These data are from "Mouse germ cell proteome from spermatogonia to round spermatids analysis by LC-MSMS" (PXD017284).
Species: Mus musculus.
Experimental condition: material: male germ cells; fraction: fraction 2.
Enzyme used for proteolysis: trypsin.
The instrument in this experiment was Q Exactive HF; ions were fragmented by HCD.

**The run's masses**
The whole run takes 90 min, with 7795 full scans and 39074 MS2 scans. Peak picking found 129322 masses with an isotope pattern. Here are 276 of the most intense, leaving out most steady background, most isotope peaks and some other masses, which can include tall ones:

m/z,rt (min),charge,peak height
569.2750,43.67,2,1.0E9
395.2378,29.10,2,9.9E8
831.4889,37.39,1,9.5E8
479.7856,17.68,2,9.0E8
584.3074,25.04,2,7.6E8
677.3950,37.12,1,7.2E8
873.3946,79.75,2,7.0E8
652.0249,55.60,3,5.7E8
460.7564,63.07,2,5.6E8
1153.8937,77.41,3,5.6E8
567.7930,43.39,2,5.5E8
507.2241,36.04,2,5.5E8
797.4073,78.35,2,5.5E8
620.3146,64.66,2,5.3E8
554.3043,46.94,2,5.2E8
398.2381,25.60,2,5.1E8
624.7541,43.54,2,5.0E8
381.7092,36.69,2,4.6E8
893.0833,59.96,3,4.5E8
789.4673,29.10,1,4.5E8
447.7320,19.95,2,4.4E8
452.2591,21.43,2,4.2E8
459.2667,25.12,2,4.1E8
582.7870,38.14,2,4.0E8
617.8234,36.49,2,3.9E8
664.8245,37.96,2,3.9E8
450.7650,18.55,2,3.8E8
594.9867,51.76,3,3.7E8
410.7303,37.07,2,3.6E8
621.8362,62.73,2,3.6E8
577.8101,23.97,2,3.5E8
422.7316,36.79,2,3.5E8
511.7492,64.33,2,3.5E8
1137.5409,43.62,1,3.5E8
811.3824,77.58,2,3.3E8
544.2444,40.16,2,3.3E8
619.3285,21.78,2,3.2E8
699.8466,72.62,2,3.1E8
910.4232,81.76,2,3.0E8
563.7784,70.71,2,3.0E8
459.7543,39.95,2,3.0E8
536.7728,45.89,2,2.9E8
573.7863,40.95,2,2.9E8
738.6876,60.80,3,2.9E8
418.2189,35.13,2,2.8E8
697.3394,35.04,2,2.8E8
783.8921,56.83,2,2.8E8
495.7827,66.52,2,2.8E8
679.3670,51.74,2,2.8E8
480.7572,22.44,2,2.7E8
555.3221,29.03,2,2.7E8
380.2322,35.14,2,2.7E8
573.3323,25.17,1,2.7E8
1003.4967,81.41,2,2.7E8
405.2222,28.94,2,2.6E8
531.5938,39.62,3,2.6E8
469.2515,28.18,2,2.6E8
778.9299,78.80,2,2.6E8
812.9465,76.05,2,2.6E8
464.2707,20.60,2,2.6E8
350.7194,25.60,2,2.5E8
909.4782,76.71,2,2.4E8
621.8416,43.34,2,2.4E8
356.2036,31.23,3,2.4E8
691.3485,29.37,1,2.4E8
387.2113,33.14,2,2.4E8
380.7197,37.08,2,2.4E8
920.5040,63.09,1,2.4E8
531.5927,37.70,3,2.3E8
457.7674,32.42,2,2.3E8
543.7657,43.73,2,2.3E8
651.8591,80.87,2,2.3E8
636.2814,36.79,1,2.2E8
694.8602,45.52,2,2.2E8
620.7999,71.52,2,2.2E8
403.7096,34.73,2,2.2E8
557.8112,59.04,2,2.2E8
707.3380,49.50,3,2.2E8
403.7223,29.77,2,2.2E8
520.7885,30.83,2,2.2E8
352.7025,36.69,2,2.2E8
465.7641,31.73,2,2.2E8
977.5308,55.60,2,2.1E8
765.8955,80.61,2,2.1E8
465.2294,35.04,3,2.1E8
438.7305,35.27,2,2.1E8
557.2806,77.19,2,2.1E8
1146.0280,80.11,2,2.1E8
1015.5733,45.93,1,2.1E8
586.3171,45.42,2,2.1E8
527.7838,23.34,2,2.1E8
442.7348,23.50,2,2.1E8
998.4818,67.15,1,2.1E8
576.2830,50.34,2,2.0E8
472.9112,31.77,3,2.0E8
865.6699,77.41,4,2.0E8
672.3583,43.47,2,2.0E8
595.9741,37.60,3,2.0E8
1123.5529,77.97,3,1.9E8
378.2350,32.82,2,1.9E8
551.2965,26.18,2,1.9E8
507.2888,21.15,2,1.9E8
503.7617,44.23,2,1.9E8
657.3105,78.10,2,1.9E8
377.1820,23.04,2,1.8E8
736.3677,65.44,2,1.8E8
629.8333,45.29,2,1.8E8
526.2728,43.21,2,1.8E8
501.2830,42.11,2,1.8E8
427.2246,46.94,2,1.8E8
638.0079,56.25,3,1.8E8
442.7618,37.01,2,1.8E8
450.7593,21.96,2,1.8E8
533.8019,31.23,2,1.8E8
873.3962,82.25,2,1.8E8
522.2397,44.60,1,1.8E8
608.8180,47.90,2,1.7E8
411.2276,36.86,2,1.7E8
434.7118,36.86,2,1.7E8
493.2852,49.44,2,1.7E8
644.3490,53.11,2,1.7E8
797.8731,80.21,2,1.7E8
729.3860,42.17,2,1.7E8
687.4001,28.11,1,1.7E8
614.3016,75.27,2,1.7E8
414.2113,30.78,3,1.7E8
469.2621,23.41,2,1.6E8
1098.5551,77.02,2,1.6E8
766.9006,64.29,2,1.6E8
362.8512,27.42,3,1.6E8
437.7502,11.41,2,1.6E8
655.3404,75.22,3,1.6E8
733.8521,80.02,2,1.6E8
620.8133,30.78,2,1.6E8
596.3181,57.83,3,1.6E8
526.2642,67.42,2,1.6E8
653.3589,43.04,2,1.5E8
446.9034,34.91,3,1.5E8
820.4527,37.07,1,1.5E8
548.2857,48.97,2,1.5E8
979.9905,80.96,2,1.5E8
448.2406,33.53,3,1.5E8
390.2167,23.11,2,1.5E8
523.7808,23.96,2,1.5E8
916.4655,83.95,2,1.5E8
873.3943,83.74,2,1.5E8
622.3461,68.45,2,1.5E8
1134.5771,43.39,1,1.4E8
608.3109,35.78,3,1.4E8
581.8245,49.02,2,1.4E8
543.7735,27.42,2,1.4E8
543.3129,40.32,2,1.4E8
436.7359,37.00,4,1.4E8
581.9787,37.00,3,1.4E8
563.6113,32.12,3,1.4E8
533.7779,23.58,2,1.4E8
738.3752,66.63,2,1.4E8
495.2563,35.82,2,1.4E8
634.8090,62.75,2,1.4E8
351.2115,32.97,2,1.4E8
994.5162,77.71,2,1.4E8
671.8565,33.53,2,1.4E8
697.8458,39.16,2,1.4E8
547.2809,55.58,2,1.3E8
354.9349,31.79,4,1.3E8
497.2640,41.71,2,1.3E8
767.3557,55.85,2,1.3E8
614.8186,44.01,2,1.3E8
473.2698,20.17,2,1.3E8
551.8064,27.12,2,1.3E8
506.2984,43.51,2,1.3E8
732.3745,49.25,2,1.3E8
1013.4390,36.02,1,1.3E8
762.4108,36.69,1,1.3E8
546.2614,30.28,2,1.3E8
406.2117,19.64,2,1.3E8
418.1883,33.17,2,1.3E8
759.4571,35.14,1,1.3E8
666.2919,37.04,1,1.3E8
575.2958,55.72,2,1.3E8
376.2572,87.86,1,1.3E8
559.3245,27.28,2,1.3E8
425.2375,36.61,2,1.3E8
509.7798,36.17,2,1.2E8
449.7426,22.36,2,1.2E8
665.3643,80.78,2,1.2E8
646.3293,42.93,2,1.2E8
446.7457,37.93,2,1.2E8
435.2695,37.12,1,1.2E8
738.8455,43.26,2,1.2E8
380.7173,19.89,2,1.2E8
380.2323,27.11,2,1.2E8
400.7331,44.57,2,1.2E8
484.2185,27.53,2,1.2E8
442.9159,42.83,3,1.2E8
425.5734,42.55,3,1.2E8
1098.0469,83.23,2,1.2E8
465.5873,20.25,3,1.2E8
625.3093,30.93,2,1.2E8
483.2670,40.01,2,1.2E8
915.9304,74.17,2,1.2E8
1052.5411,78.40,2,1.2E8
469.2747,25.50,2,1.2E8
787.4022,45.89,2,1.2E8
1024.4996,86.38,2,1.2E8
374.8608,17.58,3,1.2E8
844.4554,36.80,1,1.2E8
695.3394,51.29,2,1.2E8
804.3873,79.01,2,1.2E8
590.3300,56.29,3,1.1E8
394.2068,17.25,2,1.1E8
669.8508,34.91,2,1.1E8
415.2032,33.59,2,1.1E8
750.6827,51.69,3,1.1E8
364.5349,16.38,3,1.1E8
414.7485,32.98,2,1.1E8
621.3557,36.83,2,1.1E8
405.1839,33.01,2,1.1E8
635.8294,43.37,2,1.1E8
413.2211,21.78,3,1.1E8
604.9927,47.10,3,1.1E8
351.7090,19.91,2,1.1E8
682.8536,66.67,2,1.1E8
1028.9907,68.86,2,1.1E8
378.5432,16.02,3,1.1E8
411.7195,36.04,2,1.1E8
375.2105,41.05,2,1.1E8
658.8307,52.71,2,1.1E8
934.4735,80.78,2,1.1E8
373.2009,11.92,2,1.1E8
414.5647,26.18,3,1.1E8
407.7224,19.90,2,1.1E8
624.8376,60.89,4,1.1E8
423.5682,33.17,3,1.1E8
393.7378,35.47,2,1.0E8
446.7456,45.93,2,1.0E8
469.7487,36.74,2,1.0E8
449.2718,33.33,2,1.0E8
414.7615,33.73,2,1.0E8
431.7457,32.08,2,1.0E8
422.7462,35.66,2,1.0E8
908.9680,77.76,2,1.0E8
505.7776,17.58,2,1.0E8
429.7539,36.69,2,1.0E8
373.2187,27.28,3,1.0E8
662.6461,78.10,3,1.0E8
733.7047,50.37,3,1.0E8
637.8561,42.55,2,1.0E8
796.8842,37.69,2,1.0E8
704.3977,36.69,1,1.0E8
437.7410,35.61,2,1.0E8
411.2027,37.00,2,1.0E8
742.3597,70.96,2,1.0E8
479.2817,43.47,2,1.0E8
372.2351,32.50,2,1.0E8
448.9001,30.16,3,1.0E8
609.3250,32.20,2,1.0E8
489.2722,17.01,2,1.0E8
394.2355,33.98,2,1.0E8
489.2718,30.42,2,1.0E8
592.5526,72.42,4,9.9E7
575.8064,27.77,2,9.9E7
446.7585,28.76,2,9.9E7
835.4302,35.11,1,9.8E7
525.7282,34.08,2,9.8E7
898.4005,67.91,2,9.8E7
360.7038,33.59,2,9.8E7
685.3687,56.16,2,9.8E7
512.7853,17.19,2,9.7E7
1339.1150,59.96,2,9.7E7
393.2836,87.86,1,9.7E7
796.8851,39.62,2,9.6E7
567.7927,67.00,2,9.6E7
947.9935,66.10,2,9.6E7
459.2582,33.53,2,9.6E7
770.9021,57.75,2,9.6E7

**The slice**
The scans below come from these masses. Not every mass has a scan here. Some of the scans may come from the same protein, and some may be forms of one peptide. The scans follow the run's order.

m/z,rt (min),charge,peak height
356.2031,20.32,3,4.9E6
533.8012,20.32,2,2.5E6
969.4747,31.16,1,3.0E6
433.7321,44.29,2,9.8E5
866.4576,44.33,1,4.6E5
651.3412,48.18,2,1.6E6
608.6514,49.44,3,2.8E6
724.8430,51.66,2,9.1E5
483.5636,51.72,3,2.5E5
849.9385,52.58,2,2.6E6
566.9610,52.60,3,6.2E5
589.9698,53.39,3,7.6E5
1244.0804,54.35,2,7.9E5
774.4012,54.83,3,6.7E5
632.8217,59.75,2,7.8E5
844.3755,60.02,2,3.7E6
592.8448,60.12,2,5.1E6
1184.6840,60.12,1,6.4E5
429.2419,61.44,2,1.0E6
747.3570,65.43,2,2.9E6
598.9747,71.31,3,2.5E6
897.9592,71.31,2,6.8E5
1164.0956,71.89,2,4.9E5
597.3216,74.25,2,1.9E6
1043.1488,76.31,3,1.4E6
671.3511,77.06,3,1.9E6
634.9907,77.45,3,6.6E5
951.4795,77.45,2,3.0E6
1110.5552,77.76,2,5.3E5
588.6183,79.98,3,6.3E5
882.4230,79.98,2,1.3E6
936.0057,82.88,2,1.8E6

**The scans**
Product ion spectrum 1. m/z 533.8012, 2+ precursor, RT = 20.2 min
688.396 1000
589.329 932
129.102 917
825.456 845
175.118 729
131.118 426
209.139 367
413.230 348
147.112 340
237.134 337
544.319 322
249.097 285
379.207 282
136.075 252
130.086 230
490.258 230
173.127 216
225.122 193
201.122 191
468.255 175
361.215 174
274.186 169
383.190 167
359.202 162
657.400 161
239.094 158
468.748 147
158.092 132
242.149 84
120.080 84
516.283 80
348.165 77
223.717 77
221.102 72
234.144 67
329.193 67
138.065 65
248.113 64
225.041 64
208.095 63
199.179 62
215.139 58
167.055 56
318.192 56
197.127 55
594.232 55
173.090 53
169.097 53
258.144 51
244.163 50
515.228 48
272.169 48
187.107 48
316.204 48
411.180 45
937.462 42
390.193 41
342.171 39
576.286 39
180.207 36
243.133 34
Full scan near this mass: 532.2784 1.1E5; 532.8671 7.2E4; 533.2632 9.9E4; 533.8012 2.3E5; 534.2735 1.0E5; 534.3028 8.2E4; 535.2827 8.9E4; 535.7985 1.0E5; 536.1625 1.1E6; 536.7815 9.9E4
Likeliest peptide: IQHVVESVR [secure, 99%]
Source protein: Golgb1 protein (Golgb1, B2RWW2)
Peak identities: 175.118 is y1, 274.186 is y2, 361.215 is y3, 490.258 is y4, 589.329 is y5, 688.396 is y6, 825.456 is y7, 413.230 is y7 2+, 242.149 is b2, 379.207 is b3, 158.092 is y1-NH3, 468.255 is y8-H2O 2+, 468.748 is y8-NH3 2+, 225.122 is b2-NH3, 169.097 is internal-SV-H2O, 187.107 is internal-SV, 209.139 is internal-HV-CO, 237.134 is internal-HV

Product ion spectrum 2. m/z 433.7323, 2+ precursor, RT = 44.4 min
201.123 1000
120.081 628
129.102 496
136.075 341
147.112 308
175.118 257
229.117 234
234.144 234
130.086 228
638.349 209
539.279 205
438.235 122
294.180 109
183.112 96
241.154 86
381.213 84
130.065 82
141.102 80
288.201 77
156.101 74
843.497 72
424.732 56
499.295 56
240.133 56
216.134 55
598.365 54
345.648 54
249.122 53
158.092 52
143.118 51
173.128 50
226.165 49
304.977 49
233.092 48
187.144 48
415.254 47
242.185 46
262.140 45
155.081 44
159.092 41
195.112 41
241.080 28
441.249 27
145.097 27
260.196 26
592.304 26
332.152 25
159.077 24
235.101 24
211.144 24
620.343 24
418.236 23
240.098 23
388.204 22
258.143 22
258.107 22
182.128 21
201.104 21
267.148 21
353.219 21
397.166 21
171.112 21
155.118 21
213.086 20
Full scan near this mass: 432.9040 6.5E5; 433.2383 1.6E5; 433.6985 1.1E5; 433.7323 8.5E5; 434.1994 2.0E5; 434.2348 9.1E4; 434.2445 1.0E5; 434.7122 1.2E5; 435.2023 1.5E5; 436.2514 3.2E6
Likeliest peptide: DLVTGFSK [secure, 99%]
Source protein: U11/U12 small nuclear ribonucleoprotein 35 kDa protein (Snrnp35, Q9D384)
Peak identities: 147.112 is y1, 234.144 is y2, 381.213 is y3, 438.235 is y4, 539.279 is y5, 638.349 is y6, 229.117 is b2, 129.102 is y1-H2O, 130.086 is y1-NH3, 216.134 is y2-H2O, 620.343 is y6-H2O, 201.123 is a2, 424.732 is precursor-H2O 2+, 159.077 is internal-TG, 240.133 is internal-VTG-H2O, 258.143 is internal-VTG, 120.081 is imm. F

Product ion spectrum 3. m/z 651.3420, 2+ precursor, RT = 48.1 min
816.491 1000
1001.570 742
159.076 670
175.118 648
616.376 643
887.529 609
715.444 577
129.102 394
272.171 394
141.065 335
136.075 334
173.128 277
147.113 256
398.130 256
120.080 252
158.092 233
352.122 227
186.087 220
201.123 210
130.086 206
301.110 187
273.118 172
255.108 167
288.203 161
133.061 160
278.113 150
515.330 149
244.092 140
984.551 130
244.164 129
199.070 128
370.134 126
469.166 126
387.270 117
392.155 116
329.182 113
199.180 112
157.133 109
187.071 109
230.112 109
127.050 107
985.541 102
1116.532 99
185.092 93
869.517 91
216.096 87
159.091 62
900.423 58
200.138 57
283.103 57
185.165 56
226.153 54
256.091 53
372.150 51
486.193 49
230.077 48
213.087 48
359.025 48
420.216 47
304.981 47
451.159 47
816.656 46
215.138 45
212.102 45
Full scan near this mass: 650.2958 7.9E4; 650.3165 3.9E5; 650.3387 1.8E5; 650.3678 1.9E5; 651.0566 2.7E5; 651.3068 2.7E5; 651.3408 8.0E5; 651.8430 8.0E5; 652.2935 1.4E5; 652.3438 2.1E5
Likeliest peptide: GGN(+0.98)ANATVTQVLR [secure, 98%]
Source protein: Ribosome production factor 2 homolog (Rpf2, Q9JJ80)
Peak identities: 175.118 is y1, 288.203 is y2, 387.270 is y3, 515.330 is y4, 616.376 is y5, 715.444 is y6, 816.491 is y7, 887.529 is y8, 1001.570 is y9, 230.077 is b3, 301.110 is b4, 486.193 is b6, 158.092 is y1-NH3, 869.517 is y8-H2O, 984.551 is y9-NH3, 283.103 is b4-H2O, 398.130 is b5-NH3, 469.166 is b6-NH3, 273.118 is a4, 159.076 is internal-N(+0.98)A-CO, 173.128 is internal-TV-CO, 186.087 is internal-AN, 187.071 is internal-N(+0.98)A, 201.123 is internal-TV, 212.102 is internal-TQ-H2O, 230.112 is internal-TQ, 244.092 is internal-GN(+0.98)A, 329.182 is internal-VTQ, 372.150 is internal-N(+0.98)ANA

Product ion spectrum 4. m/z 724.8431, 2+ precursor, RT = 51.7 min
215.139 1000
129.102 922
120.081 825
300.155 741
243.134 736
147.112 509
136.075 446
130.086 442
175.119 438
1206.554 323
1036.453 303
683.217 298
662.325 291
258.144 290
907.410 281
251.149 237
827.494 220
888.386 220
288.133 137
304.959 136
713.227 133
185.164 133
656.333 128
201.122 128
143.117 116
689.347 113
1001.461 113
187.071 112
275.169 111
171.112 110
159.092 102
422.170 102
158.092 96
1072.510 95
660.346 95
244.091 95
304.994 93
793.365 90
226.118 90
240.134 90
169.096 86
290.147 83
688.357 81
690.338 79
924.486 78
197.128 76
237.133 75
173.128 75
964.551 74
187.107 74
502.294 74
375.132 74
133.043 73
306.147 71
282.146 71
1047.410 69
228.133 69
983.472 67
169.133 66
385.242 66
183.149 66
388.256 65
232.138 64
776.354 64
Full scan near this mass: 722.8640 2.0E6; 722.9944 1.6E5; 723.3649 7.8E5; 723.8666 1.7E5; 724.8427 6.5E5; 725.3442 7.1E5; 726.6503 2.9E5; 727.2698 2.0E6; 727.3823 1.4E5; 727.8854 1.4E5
Likeliest peptide: IEGLENMC(+57.02)NLQK [secure, 99%]
Source protein: Centriolin (Cntrl, A2AL36)
Peak identities: 147.112 is y1, 275.169 is y2, 388.256 is y3, 502.294 is y4, 662.325 is y5, 793.365 is y6, 907.410 is y7, 1036.453 is y8, 1206.554 is y10, 243.134 is b2, 300.155 is b3, 656.333 is b6, 129.102 is y1-H2O, 130.086 is y1-NH3, 258.144 is y2-NH3, 282.146 is b3-H2O, 215.139 is a2, 143.117 is internal-GL-CO, 171.112 is internal-GL, 187.071 is internal-EG, 228.133 is internal-NL, 244.091 is internal-EN, 375.132 is internal-ENM, 133.043 is imm. C(cam)

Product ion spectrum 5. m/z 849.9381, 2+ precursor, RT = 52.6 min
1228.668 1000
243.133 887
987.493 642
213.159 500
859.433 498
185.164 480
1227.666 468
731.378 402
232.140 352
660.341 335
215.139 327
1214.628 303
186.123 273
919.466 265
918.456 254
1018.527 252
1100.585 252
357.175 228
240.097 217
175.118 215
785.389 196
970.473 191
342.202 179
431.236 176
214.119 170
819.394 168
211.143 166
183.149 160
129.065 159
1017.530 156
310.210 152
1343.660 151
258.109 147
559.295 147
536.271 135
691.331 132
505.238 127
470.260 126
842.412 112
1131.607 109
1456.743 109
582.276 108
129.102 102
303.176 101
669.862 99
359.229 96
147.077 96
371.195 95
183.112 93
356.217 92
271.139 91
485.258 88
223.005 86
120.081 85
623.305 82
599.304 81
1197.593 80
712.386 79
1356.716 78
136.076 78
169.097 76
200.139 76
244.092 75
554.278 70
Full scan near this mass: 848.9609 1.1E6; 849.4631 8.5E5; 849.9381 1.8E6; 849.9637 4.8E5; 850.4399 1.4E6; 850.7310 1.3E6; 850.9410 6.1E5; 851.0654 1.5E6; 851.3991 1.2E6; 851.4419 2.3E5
Likeliest peptide: LELENLQQATQQQR [secure, 99%]
Source protein: Centriolin (Cntrl, A2AL36)
Peak identities: 175.118 is y1, 303.176 is y2, 431.236 is y3, 559.295 is y4, 660.341 is y5, 731.378 is y6, 859.433 is y7, 987.493 is y8, 1100.585 is y9, 1214.628 is y10, 1343.660 is y11, 1456.743 is y12, 243.133 is b2, 356.217 is b3, 485.258 is b4, 599.304 is b5, 712.386 is b6, 842.412 is y7-NH3, 970.473 is y8-NH3, 1197.593 is y10-NH3, 582.276 is b5-NH3, 215.139 is a2, 244.092 is internal-EN, 357.175 is internal-LEN
Likely also present: VLEQPIVVQSVGTDGR (2+, m/z 848.96): 213.159 is b2, 232.140 is y2, 342.202 is b3, 470.260 is b4, 505.238 is y5, 691.331 is y7, 819.394 is y8, 918.456 is y9, 1017.530 is y10, 1227.666 is y12

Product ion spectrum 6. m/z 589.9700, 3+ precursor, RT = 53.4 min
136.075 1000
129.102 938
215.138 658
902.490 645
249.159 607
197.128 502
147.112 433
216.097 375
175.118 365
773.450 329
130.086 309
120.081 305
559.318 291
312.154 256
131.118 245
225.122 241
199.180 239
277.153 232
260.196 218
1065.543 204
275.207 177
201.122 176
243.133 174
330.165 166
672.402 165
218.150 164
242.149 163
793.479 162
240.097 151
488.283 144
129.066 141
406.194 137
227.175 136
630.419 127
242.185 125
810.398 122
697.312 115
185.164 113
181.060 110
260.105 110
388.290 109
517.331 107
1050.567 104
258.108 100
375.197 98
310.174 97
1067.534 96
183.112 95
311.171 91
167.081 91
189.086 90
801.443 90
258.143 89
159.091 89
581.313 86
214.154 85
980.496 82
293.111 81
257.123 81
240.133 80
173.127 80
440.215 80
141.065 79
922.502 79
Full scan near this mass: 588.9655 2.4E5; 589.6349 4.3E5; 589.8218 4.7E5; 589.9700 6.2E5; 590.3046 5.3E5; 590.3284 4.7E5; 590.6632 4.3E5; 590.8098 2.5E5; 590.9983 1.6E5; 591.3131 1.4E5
Likeliest peptide: ELSQMQQEYLELKK isolated at M+1 [secure, 99%]
Source protein: Centriolin (Cntrl, A2AL36)
Peak identities: 147.112 is y1, 275.207 is y2, 388.290 is y3, 517.331 is y4, 630.419 is y5, 793.479 is y6, 243.133 is b2, 330.165 is b3, 129.102 is y1-H2O, 130.086 is y1-NH3, 581.313 is y9-NH3 2+, 225.122 is b2-H2O, 312.154 is b3-H2O, 440.215 is b4-H2O, 215.138 is a2, 406.194 is internal-EYL, 136.075 is imm. Y

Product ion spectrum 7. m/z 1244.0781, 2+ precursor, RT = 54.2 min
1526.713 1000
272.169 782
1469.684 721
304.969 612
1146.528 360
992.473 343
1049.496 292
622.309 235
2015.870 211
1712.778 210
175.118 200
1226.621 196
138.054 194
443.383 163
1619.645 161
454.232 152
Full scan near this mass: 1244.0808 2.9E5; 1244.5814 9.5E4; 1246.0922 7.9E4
Likeliest peptide: none found

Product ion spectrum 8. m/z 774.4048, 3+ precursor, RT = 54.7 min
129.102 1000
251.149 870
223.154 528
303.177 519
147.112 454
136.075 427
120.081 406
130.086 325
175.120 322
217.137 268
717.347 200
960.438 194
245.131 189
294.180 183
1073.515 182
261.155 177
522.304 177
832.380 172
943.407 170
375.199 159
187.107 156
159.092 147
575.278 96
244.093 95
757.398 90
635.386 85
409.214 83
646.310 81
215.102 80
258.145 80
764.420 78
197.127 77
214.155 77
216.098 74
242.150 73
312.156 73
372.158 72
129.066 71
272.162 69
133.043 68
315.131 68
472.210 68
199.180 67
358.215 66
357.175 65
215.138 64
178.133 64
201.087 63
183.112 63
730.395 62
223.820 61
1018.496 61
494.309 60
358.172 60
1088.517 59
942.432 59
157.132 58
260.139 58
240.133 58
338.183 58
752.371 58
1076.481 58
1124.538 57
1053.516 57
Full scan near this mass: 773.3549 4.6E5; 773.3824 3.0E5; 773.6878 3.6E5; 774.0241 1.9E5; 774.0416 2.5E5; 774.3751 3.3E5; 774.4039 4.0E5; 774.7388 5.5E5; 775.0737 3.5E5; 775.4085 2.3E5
Likeliest peptide: HLSAILEKDQLIQDAAAENNK [secure, 99%]
Source protein: Golgb1 protein (Golgb1, B2RWW2)
Peak identities: 147.112 is y1, 261.155 is y2, 375.199 is y3, 575.278 is y5, 646.310 is y6, 717.347 is y7, 832.380 is y8, 960.438 is y9, 1073.515 is y10, 251.149 is b2, 338.183 is b3, 409.214 is b4, 522.304 is b5, 635.386 is b6, 764.420 is b7, 129.102 is y1-H2O, 130.086 is y1-NH3, 358.172 is y3-NH3, 942.432 is y9-H2O, 943.407 is y9-NH3, 472.210 is y9-NH3 2+, 223.154 is a2, 494.309 is a5, 201.087 is internal-AE, 214.155 is internal-QL-CO, 216.098 is internal-DQ-CO, 240.133 is internal-EK-H2O, 242.150 is internal-QL, 244.093 is internal-DQ, 258.145 is internal-EK, 272.162 is internal-LSA, 315.131 is internal-QDA, 357.175 is internal-DQL

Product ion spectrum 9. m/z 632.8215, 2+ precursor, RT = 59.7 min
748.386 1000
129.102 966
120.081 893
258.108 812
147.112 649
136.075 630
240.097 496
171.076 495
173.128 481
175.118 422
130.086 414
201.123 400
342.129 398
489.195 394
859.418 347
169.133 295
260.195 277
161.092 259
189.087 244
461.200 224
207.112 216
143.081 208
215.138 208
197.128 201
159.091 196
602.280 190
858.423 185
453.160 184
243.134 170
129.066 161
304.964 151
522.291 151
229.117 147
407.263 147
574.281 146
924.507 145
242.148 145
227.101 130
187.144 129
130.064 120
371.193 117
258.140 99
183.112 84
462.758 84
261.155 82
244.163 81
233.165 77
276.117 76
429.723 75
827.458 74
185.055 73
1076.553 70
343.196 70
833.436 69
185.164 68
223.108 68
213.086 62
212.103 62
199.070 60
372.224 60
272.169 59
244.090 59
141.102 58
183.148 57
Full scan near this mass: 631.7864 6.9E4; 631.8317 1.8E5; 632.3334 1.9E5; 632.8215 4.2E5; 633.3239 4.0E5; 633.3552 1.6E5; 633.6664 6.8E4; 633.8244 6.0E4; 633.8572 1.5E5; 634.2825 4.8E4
Likeliest peptide: STSLQPEDFIK [secure, 99%]
Source protein: Breast cancer type 1 susceptibility protein homolog (Brca1, P48754)
Peak identities: 147.112 is y1, 260.195 is y2, 407.263 is y3, 522.291 is y4, 748.386 is y6, 1076.553 is y9, 189.087 is b2, 276.117 is b3, 129.102 is y1-H2O, 130.086 is y1-NH3, 858.423 is y7-H2O, 859.418 is y7-NH3, 429.723 is y7-H2O 2+, 171.076 is b2-H2O, 258.108 is b3-H2O, 371.193 is b4-H2O, 161.092 is a2, 173.128 is internal-SL-CO, 183.112 is internal-SL-H2O, 201.123 is internal-SL, 227.101 is internal-PE, 242.148 is internal-LQ, 342.129 is internal-PED, 489.195 is internal-PEDF, 602.280 is internal-PEDFI, 120.081 is imm. F

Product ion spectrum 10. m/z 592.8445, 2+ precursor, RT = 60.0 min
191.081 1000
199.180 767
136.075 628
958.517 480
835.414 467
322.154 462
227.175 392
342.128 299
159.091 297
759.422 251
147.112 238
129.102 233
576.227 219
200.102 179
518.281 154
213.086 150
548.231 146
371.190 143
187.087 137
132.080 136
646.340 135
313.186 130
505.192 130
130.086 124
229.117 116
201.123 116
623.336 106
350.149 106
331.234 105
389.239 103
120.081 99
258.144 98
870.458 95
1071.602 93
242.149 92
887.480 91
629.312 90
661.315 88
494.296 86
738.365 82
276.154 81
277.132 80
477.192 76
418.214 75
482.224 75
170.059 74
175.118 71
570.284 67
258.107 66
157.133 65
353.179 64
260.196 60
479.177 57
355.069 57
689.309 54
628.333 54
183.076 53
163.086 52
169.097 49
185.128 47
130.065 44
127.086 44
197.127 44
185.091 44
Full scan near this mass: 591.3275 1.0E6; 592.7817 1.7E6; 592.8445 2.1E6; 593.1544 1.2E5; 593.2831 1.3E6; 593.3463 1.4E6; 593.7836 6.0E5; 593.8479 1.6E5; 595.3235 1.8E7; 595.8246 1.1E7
Likeliest peptide: ILAQLQELEK [secure, 99%]
Source protein: Centriolin (Cntrl, A2AL36)
Peak identities: 147.112 is y1, 276.154 is y2, 389.239 is y3, 518.281 is y4, 646.340 is y5, 759.422 is y6, 887.480 is y7, 958.517 is y8, 1071.602 is y9, 227.175 is b2, 129.102 is y1-H2O, 130.086 is y1-NH3, 258.144 is y2-H2O, 628.333 is y5-H2O, 629.312 is y5-NH3, 870.458 is y7-NH3, 199.180 is a2, 313.186 is internal-LAQ, 353.179 is internal-LQE-H2O, 371.190 is internal-LQE
Likely also present: YWPDEYALK (2+, m/z 592.78): 260.196 is y2, 331.234 is y3, 350.149 is b2, 494.296 is y4, 623.336 is y5, 738.365 is y6, 835.414 is y7

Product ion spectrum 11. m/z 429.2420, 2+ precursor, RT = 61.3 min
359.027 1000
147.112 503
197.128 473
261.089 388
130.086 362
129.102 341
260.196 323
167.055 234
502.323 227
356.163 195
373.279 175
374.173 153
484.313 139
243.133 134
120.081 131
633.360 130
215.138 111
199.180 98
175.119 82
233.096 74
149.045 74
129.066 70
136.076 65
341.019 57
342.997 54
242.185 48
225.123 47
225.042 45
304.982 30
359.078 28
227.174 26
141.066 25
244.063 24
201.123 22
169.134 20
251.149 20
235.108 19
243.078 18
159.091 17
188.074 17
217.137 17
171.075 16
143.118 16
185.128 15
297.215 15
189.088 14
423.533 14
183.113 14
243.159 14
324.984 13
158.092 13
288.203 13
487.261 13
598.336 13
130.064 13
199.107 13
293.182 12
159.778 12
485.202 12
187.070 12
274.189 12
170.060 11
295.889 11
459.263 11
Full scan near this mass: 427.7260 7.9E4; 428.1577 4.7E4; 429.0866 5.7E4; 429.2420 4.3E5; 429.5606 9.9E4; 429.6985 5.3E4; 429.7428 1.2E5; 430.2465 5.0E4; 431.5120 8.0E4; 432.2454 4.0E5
Likeliest peptide: unknown

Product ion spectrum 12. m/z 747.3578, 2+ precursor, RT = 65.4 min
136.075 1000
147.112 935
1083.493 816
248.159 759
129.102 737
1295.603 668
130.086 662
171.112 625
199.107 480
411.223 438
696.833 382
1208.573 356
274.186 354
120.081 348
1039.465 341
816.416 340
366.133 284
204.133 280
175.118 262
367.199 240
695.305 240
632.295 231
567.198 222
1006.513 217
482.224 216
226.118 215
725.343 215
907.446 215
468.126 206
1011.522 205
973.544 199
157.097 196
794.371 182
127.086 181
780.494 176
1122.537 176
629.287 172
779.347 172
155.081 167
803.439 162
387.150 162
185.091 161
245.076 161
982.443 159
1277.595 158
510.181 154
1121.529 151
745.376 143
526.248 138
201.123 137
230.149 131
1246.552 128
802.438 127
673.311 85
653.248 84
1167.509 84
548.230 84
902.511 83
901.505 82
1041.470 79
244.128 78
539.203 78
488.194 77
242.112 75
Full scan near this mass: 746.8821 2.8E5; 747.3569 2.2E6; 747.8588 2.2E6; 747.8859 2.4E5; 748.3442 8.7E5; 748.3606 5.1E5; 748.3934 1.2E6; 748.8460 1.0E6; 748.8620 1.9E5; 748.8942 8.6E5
Likeliest peptide: TPSSDVLVFDYTK and a sodium ion in place of a proton (+21.982 Da), position not fixed by the fragments [probable, 90%]
Source protein: Histone-binding protein RBBP4 (Rbbp4, Q60972) (or a close relative)
Peak identities: 147.112 is y1, 248.159 is y2, 411.223 is y3, 548.230 is y4, 695.305 is y5, 794.371 is y6, 907.446 is y7, 1006.513 is y8, 1121.529 is y9, 1208.573 is y10, 1295.603 is y11, 696.833 is y12 2+, 199.107 is b2, 488.194 is b5, 1083.493 is b10, 1246.552 is b11, 129.102 is y1-H2O, 130.086 is y1-NH3, 230.149 is y2-H2O, 1277.595 is y11-H2O, 171.112 is a2, 157.097 is internal-PS-CO, 185.091 is internal-PS, 387.150 is internal-PSSD, 120.081 is imm. F, 136.075 is imm. Y, 1122.537 is y9 M+1

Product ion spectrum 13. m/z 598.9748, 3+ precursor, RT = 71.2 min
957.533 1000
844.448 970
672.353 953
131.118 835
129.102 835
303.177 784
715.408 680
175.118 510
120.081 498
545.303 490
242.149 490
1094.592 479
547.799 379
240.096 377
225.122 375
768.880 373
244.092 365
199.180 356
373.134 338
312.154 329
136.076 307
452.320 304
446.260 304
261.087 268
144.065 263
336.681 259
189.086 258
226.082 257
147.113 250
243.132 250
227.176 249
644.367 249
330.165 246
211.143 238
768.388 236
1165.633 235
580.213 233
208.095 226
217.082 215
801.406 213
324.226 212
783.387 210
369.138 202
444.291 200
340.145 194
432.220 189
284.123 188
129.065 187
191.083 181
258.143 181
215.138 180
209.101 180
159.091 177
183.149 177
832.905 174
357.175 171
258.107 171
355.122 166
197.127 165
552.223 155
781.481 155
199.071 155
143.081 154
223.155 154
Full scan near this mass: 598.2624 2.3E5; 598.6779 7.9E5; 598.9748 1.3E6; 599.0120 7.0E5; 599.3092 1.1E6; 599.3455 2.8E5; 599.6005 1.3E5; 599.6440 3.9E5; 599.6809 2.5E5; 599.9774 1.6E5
Likeliest peptide: LQQEMAHLEAVLEQR [secure, 99%]
Source protein: Breast cancer type 1 susceptibility protein homolog (Brca1, P48754)
Peak identities: 175.118 is y1, 303.177 is y2, 432.220 is y3, 545.303 is y4, 644.367 is y5, 715.408 is y6, 844.448 is y7, 957.533 is y8, 1094.592 is y9, 547.799 is y9 2+, 1165.633 is y10, 242.149 is b2, 768.388 is y13-H2O 2+, 768.880 is y13-NH3 2+, 832.905 is y14-NH3 2+, 225.122 is b2-NH3, 340.145 is internal-MAH

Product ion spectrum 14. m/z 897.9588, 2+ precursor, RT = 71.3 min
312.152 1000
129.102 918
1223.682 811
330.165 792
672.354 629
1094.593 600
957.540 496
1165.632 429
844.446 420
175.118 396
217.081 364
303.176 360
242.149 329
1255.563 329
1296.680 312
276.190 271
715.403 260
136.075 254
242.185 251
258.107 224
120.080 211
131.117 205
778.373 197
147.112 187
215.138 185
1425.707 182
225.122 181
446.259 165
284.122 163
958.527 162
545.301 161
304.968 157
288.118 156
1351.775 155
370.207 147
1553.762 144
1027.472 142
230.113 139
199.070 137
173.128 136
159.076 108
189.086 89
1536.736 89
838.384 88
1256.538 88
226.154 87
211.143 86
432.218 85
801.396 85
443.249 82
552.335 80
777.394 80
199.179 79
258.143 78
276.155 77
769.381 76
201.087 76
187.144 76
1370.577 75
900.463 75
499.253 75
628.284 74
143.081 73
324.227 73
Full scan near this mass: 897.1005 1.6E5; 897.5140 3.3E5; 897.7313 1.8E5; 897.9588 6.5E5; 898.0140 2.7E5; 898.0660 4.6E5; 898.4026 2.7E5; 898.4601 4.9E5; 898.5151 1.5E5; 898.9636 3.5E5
The same neutral mass as scan 13, in a different charge state and at about the same time. The peaks in common include that scan's y2, y3, y4, y6, y7, y8, y9 and y10.
Likeliest peptide: LQQEMAHLEAVLEQR [secure, 99%]
Source protein: Breast cancer type 1 susceptibility protein homolog (Brca1, P48754)
Peak identities: 175.118 is y1, 303.176 is y2, 432.218 is y3, 545.301 is y4, 715.403 is y6, 844.446 is y7, 957.540 is y8, 1094.593 is y9, 1165.632 is y10, 1296.680 is y11, 1425.707 is y12, 1553.762 is y13, 777.394 is y13 2+, 242.149 is b2, 370.207 is b3, 499.253 is b4, 838.384 is b7, 1536.736 is y13-NH3, 225.122 is b2-NH3

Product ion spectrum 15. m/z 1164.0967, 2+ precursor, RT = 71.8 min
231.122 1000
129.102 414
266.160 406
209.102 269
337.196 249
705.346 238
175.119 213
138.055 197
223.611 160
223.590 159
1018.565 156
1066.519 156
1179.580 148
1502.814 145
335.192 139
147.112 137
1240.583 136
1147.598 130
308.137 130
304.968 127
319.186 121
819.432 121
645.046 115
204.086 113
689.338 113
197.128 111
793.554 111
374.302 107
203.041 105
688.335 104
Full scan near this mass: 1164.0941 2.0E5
Likeliest peptide: no peptide assigned

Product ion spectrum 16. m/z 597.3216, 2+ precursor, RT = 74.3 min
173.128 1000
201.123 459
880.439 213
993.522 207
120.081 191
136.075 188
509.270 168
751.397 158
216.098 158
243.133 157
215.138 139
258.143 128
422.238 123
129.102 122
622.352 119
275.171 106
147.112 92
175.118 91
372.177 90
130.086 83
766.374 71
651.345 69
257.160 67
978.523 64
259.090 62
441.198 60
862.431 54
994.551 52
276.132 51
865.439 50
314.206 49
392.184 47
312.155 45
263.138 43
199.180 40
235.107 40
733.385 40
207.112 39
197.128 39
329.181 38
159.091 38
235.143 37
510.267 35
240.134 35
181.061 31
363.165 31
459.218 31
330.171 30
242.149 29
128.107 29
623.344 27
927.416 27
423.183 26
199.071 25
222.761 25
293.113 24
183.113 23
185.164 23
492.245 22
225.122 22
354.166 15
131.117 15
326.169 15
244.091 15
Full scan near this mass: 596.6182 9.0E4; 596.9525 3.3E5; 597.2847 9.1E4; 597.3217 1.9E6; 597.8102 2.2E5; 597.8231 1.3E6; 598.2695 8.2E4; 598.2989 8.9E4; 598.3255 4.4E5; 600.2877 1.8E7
Likeliest peptide: SLLEELSFQK [secure, 99%]
Source protein: Centriolin (Cntrl, A2AL36)
Peak identities: 147.112 is y1, 275.171 is y2, 422.238 is y3, 509.270 is y4, 622.352 is y5, 751.397 is y6, 880.439 is y7, 993.522 is y8, 201.123 is b2, 314.206 is b3, 129.102 is y1-H2O, 130.086 is y1-NH3, 257.160 is y2-H2O, 258.143 is y2-NH3, 492.245 is y4-NH3, 733.385 is y6-H2O, 862.431 is y7-H2O, 183.113 is b2-H2O, 173.128 is a2, 207.112 is internal-SF-CO, 215.138 is internal-LE-CO, 225.122 is internal-LE-H2O, 235.107 is internal-SF, 243.133 is internal-LE, 259.090 is internal-EE, 276.132 is internal-FQ, 354.166 is internal-LEE-H2O, 363.165 is internal-SFQ, 372.177 is internal-LEE, 120.081 is imm. F
Likely also present: SQLVDFLTDR (2+, m/z 597.31): 175.118 is y1, 216.098 is b2, 329.181 is b3, 651.345 is y5, 766.374 is y6, 865.439 is y7, 978.523 is y8

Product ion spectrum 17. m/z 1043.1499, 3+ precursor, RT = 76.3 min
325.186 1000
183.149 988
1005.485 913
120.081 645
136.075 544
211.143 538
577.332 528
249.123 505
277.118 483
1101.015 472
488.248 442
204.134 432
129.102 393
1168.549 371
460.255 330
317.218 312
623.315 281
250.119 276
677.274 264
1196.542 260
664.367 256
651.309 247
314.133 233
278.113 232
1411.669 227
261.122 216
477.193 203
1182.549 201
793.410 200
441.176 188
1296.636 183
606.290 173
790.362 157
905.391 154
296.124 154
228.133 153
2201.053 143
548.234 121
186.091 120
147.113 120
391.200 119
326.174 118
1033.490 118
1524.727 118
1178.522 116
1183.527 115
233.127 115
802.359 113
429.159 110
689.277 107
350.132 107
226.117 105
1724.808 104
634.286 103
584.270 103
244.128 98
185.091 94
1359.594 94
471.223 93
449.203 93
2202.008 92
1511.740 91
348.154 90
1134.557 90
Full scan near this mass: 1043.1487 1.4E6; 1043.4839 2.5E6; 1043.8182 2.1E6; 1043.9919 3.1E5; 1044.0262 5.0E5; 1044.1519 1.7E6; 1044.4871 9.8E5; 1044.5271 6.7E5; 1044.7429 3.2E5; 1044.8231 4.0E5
Likeliest peptide: FEPLNYYPSEYAEIDKYPDESPYIGK [secure, 99%]
Source protein: Centriolin (Cntrl, A2AL36)
Peak identities: 147.113 is y1, 204.134 is y2, 317.218 is y3, 577.332 is y5, 664.367 is y6, 793.410 is y7, 1005.485 is y9, 1168.549 is y10, 1296.636 is y11, 1411.669 is y12, 1101.015 is y19 2+, 1182.549 is y20 2+, 277.118 is b2, 129.102 is y1-H2O, 584.270 is b5-NH3, 2202.008 is b18-H2O, 249.123 is a2, 183.149 is internal-PL-CO, 185.091 is internal-PS, 211.143 is internal-PL, 228.133 is internal-LN, 233.127 is internal-YP-CO, 244.128 is internal-DK, 250.119 is internal-NY-CO, 261.122 is internal-YP, 278.113 is internal-NY, 296.124 is internal-PSE-H2O, 314.133 is internal-PSE, 325.186 is internal-PLN, 348.154 is internal-YPS, 429.159 is internal-PDES, 441.176 is internal-NYY, 477.193 is internal-YPSE, 488.248 is internal-PLNY, 548.234 is internal-PSEYA, 651.309 is internal-PLNYY, 677.274 is internal-PSEYAE, 689.277 is internal-PDESPY, 120.081 is imm. F, 136.075 is imm. Y

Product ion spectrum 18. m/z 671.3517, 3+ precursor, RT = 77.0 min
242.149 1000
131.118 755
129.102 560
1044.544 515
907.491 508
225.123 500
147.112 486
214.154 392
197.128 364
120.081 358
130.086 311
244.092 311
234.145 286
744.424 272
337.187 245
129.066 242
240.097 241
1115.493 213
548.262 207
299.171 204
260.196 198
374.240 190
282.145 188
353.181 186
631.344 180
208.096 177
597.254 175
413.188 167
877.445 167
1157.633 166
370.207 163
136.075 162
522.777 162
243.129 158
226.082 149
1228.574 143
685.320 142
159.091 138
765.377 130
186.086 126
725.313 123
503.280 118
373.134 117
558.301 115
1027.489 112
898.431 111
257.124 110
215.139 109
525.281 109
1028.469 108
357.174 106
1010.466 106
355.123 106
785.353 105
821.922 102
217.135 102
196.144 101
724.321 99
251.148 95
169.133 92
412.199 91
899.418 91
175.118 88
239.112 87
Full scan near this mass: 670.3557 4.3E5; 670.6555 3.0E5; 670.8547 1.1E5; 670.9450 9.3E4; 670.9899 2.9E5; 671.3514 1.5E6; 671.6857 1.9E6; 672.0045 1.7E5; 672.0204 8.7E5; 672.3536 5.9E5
Likeliest peptide: IQQLENEIHYLQENLK [secure, 99%]
Source protein: Centriolin (Cntrl, A2AL36)
Peak identities: 147.112 is y1, 260.196 is y2, 374.240 is y3, 503.280 is y4, 631.344 is y5, 744.424 is y6, 907.491 is y7, 1044.544 is y8, 522.777 is y8 2+, 1157.633 is y9, 765.377 is y12 2+, 821.922 is y13 2+, 242.149 is b2, 370.207 is b3, 129.102 is y1-H2O, 130.086 is y1-NH3, 877.445 is y14-NH3 2+, 225.123 is b2-NH3, 353.181 is b3-NH3, 214.154 is a2, 226.082 is internal-EN-H2O, 244.092 is internal-EN, 251.148 is internal-IH, 257.124 is internal-QQ, 355.123 is internal-ENE-H2O, 357.174 is internal-LEN, 373.134 is internal-ENE, 136.075 is imm. Y

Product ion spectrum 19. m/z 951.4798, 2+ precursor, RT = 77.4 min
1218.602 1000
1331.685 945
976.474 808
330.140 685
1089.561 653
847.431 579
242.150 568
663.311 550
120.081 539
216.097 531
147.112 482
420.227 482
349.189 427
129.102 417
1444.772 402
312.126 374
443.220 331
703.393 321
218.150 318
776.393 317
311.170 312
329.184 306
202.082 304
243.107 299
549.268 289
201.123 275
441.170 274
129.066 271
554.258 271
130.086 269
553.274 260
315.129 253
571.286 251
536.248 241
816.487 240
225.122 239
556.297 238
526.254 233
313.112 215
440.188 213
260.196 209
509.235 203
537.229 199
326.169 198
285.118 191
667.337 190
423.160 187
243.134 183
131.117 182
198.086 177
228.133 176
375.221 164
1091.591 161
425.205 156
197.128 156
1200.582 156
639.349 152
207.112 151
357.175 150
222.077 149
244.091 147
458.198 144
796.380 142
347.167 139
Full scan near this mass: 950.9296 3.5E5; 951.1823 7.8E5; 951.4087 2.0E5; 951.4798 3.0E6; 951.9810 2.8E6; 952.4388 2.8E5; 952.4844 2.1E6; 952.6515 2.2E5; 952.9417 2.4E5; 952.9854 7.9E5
Likeliest peptide: GANSQLLEIEALNEAMAK [secure, 99%]
Source protein: Centriolin (Cntrl, A2AL36)
Peak identities: 147.112 is y1, 218.150 is y2, 349.189 is y3, 420.227 is y4, 549.268 is y5, 663.311 is y6, 776.393 is y7, 847.431 is y8, 976.474 is y9, 1089.561 is y10, 1218.602 is y11, 1331.685 is y12, 1444.772 is y13, 129.066 is b2, 243.107 is b3, 330.140 is b4, 458.198 is b5, 571.286 is b6, 129.102 is y1-H2O, 130.086 is y1-NH3, 201.123 is y2-NH3, 1200.582 is y11-H2O, 312.126 is b4-H2O, 313.112 is b4-NH3, 440.188 is b5-H2O, 441.170 is b5-NH3, 553.274 is b6-H2O, 554.258 is b6-NH3, 667.337 is b7-NH3, 796.380 is b8-NH3, 198.086 is internal-SQ-H2O, 202.082 is internal-NS, 216.097 is internal-SQ, 225.122 is internal-LE-H2O, 228.133 is internal-LN, 242.150 is internal-QL, 243.134 is internal-LE, 244.091 is internal-NE, 311.170 is internal-SQL-H2O, 315.129 is internal-NEA, 329.184 is internal-SQL, 357.175 is internal-LNE

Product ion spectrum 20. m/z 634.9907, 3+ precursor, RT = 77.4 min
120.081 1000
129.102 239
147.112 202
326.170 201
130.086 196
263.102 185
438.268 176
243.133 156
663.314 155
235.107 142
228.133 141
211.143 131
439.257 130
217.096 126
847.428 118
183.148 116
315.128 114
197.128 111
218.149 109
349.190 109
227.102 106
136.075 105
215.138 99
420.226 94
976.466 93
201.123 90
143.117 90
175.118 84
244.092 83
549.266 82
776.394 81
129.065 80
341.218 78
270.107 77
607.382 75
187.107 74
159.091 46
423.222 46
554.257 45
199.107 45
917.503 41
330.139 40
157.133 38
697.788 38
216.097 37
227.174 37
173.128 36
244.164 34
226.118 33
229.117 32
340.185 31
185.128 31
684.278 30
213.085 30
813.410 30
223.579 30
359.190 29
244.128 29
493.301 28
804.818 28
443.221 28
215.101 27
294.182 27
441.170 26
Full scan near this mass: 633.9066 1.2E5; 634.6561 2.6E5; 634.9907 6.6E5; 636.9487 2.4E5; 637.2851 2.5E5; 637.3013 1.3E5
Likeliest peptide: GANSQLLEIEALNEAMAK isolated at M+1 [secure, 99%]
Source protein: Centriolin (Cntrl, A2AL36)
Peak identities: 147.112 is y1, 218.149 is y2, 349.190 is y3, 420.226 is y4, 549.266 is y5, 663.314 is y6, 776.394 is y7, 847.428 is y8, 976.466 is y9, 129.065 is b2, 330.139 is b4, 813.410 is b8, 129.102 is y1-H2O, 130.086 is y1-NH3, 201.123 is y2-NH3, 441.170 is b5-NH3, 554.257 is b6-NH3, 315.128 is internal-NEA, 443.221 is internal-NSQL

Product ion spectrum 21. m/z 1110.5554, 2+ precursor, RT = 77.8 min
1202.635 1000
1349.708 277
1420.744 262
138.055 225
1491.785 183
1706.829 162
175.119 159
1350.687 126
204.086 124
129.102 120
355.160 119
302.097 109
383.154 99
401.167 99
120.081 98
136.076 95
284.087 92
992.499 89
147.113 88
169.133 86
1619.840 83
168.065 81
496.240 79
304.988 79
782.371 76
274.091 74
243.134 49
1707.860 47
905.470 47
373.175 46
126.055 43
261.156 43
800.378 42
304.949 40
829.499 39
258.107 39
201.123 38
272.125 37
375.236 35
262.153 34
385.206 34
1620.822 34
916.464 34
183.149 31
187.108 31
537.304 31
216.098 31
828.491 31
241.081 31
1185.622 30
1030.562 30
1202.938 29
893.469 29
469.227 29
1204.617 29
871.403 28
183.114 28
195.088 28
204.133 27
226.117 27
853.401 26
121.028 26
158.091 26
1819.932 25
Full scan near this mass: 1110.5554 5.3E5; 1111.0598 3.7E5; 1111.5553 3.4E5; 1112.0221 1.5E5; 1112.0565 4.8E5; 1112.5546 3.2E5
Likeliest peptide: EGDVLSQAAFPLSTSENVLSR [secure, 99%]
Source protein: Golgb1 protein (Golgb1, B2RWW2)
Peak identities: 175.119 is y1, 262.153 is y2, 375.236 is y3, 905.470 is y8, 992.499 is y9, 1202.635 is y11, 1349.708 is y12, 1420.744 is y13, 1491.785 is y14, 1619.840 is y15, 1819.932 is y17, 302.097 is b3, 401.167 is b4, 800.378 is b8, 871.403 is b9, 158.091 is y1-NH3, 1185.622 is y11-NH3, 284.087 is b3-H2O, 383.154 is b4-H2O, 496.240 is b5-H2O, 782.371 is b8-H2O, 853.401 is b9-H2O, 373.175 is a4, 183.114 is internal-LS-H2O, 201.123 is internal-LS, 216.098 is internal-SQ, 272.125 is internal-GDV, 385.206 is internal-GDVL, 120.081 is imm. F

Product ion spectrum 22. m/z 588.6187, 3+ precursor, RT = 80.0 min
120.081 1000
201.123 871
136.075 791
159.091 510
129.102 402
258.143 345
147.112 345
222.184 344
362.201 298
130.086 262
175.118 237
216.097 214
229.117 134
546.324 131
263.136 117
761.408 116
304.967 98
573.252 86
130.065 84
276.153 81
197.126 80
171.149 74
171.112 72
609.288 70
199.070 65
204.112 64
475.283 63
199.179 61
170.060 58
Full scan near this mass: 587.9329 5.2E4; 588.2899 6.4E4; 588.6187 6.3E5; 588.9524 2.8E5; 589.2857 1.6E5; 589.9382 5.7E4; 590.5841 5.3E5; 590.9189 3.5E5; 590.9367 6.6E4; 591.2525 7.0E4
Likeliest peptide: DISQEMEGLSQALSQK [probable, 90%]
Source protein: Golgb1 protein (Golgb1, B2RWW2)
Peak identities: 147.112 is y1, 362.201 is y3, 475.283 is y4, 546.324 is y5, 761.408 is y7, 229.117 is b2, 573.252 is b5, 129.102 is y1-H2O, 130.086 is y1-NH3, 258.143 is y2-NH3, 201.123 is a2

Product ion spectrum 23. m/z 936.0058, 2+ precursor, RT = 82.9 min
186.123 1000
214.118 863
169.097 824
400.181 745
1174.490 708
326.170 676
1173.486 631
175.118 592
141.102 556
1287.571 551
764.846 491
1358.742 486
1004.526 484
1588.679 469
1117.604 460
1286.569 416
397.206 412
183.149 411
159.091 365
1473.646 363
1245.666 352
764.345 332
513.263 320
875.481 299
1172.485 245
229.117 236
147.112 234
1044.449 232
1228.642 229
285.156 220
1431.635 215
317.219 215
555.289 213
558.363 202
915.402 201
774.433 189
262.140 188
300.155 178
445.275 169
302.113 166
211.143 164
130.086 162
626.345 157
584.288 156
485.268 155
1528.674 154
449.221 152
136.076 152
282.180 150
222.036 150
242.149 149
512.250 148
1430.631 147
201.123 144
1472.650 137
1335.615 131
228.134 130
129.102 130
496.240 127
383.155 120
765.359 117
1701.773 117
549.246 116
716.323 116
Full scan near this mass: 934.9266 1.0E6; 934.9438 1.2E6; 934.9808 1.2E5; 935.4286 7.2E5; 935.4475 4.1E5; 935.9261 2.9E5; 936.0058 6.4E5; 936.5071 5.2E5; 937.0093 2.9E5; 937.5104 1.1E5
Likeliest peptide: NVADILQLETSELQGLK [secure, 99%]
Source protein: Centriolin (Cntrl, A2AL36)
Peak identities: 147.112 is y1, 317.219 is y3, 445.275 is y4, 558.363 is y5, 774.433 is y7, 875.481 is y8, 1004.526 is y9, 1117.604 is y10, 1245.666 is y11, 1358.742 is y12, 214.118 is b2, 285.156 is b3, 400.181 is b4, 513.263 is b5, 626.345 is b6, 129.102 is y1-H2O, 130.086 is y1-NH3, 1228.642 is y11-NH3, 383.155 is b4-NH3, 496.240 is b5-NH3, 186.123 is a2, 485.268 is a5, 300.155 is internal-ADI
Likely also present: APIDWIEEYTTGMADR (2+, m/z 934.42): 169.097 is b2, 175.118 is y1, 282.180 is b3, 397.206 is b4, 549.246 is y5, 1172.485 is y10

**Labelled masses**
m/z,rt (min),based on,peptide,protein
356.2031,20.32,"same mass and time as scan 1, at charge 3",IQHVVESVR,Golgb1
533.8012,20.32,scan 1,IQHVVESVR,Golgb1
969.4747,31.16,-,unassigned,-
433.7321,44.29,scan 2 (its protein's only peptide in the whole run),DLVTGFSK,Snrnp35 (rests on one peptide)
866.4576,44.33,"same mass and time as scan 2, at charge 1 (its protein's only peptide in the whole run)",DLVTGFSK,Snrnp35 (rests on one peptide)
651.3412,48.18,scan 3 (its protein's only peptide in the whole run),GGN(+0.98)ANATVTQVLR,Rpf2 (rests on one peptide)
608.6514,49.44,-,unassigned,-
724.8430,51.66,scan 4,IEGLENMC(+57.02)NLQK,Cntrl
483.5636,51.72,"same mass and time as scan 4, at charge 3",IEGLENMC(+57.02)NLQK,Cntrl
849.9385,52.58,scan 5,LELENLQQATQQQR,Cntrl
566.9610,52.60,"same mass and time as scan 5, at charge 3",LELENLQQATQQQR,Cntrl
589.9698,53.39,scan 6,ELSQMQQEYLELKK isolated at M+1,Cntrl
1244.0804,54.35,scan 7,unassigned,-
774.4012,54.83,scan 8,HLSAILEKDQLIQDAAAENNK,Golgb1
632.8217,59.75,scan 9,STSLQPEDFIK,Brca1
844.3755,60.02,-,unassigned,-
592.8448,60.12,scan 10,ILAQLQELEK,Cntrl
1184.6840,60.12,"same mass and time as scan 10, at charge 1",ILAQLQELEK,Cntrl
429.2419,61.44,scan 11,unassigned,-
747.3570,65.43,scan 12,TPSSDVLVFDYTK with a sodium ion in place of a proton (+21.982 Da); the site is not settled,Rbbp4 (or a close relative)
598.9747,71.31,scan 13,LQQEMAHLEAVLEQR,Brca1
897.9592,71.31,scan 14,LQQEMAHLEAVLEQR,Brca1
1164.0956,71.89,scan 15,unassigned,-
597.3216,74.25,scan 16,SLLEELSFQK,Cntrl
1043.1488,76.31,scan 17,FEPLNYYPSEYAEIDKYPDESPYIGK,Cntrl
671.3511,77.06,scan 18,IQQLENEIHYLQENLK,Cntrl
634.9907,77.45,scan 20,GANSQLLEIEALNEAMAK isolated at M+1,Cntrl
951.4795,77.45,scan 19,GANSQLLEIEALNEAMAK,Cntrl
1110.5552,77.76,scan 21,EGDVLSQAAFPLSTSENVLSR,Golgb1
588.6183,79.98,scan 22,DISQEMEGLSQALSQK,Golgb1
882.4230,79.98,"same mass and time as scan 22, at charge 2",DISQEMEGLSQALSQK,Golgb1
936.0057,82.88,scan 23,NVADILQLETSELQGLK,Cntrl

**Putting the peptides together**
- Scans 1, 8, 21 and 22: 4 peptides of Golgb1 protein (Golgb1, B2RWW2). These scans cover residues 857-872, 1621-1629, 2475-2495 and 2761-2781 of its 3238 residues.
- Scans 4, 5, 6, 10, 16, 17, 18, 19, 20 and 23: 9 peptides of Centriolin (Cntrl, A2AL36). These scans cover residues 162-173, 365-390, 910-925, 948-957, 1071-1088, 1650-1659, 1703-1719, 1741-1754 and 2128-2141 of its 2334 residues.
- Scans 9, 13 and 14: 2 peptides of Breast cancer type 1 susceptibility protein homolog (Brca1, P48754). These scans cover residues 502-512 and 1363-1377 of its 1812 residues.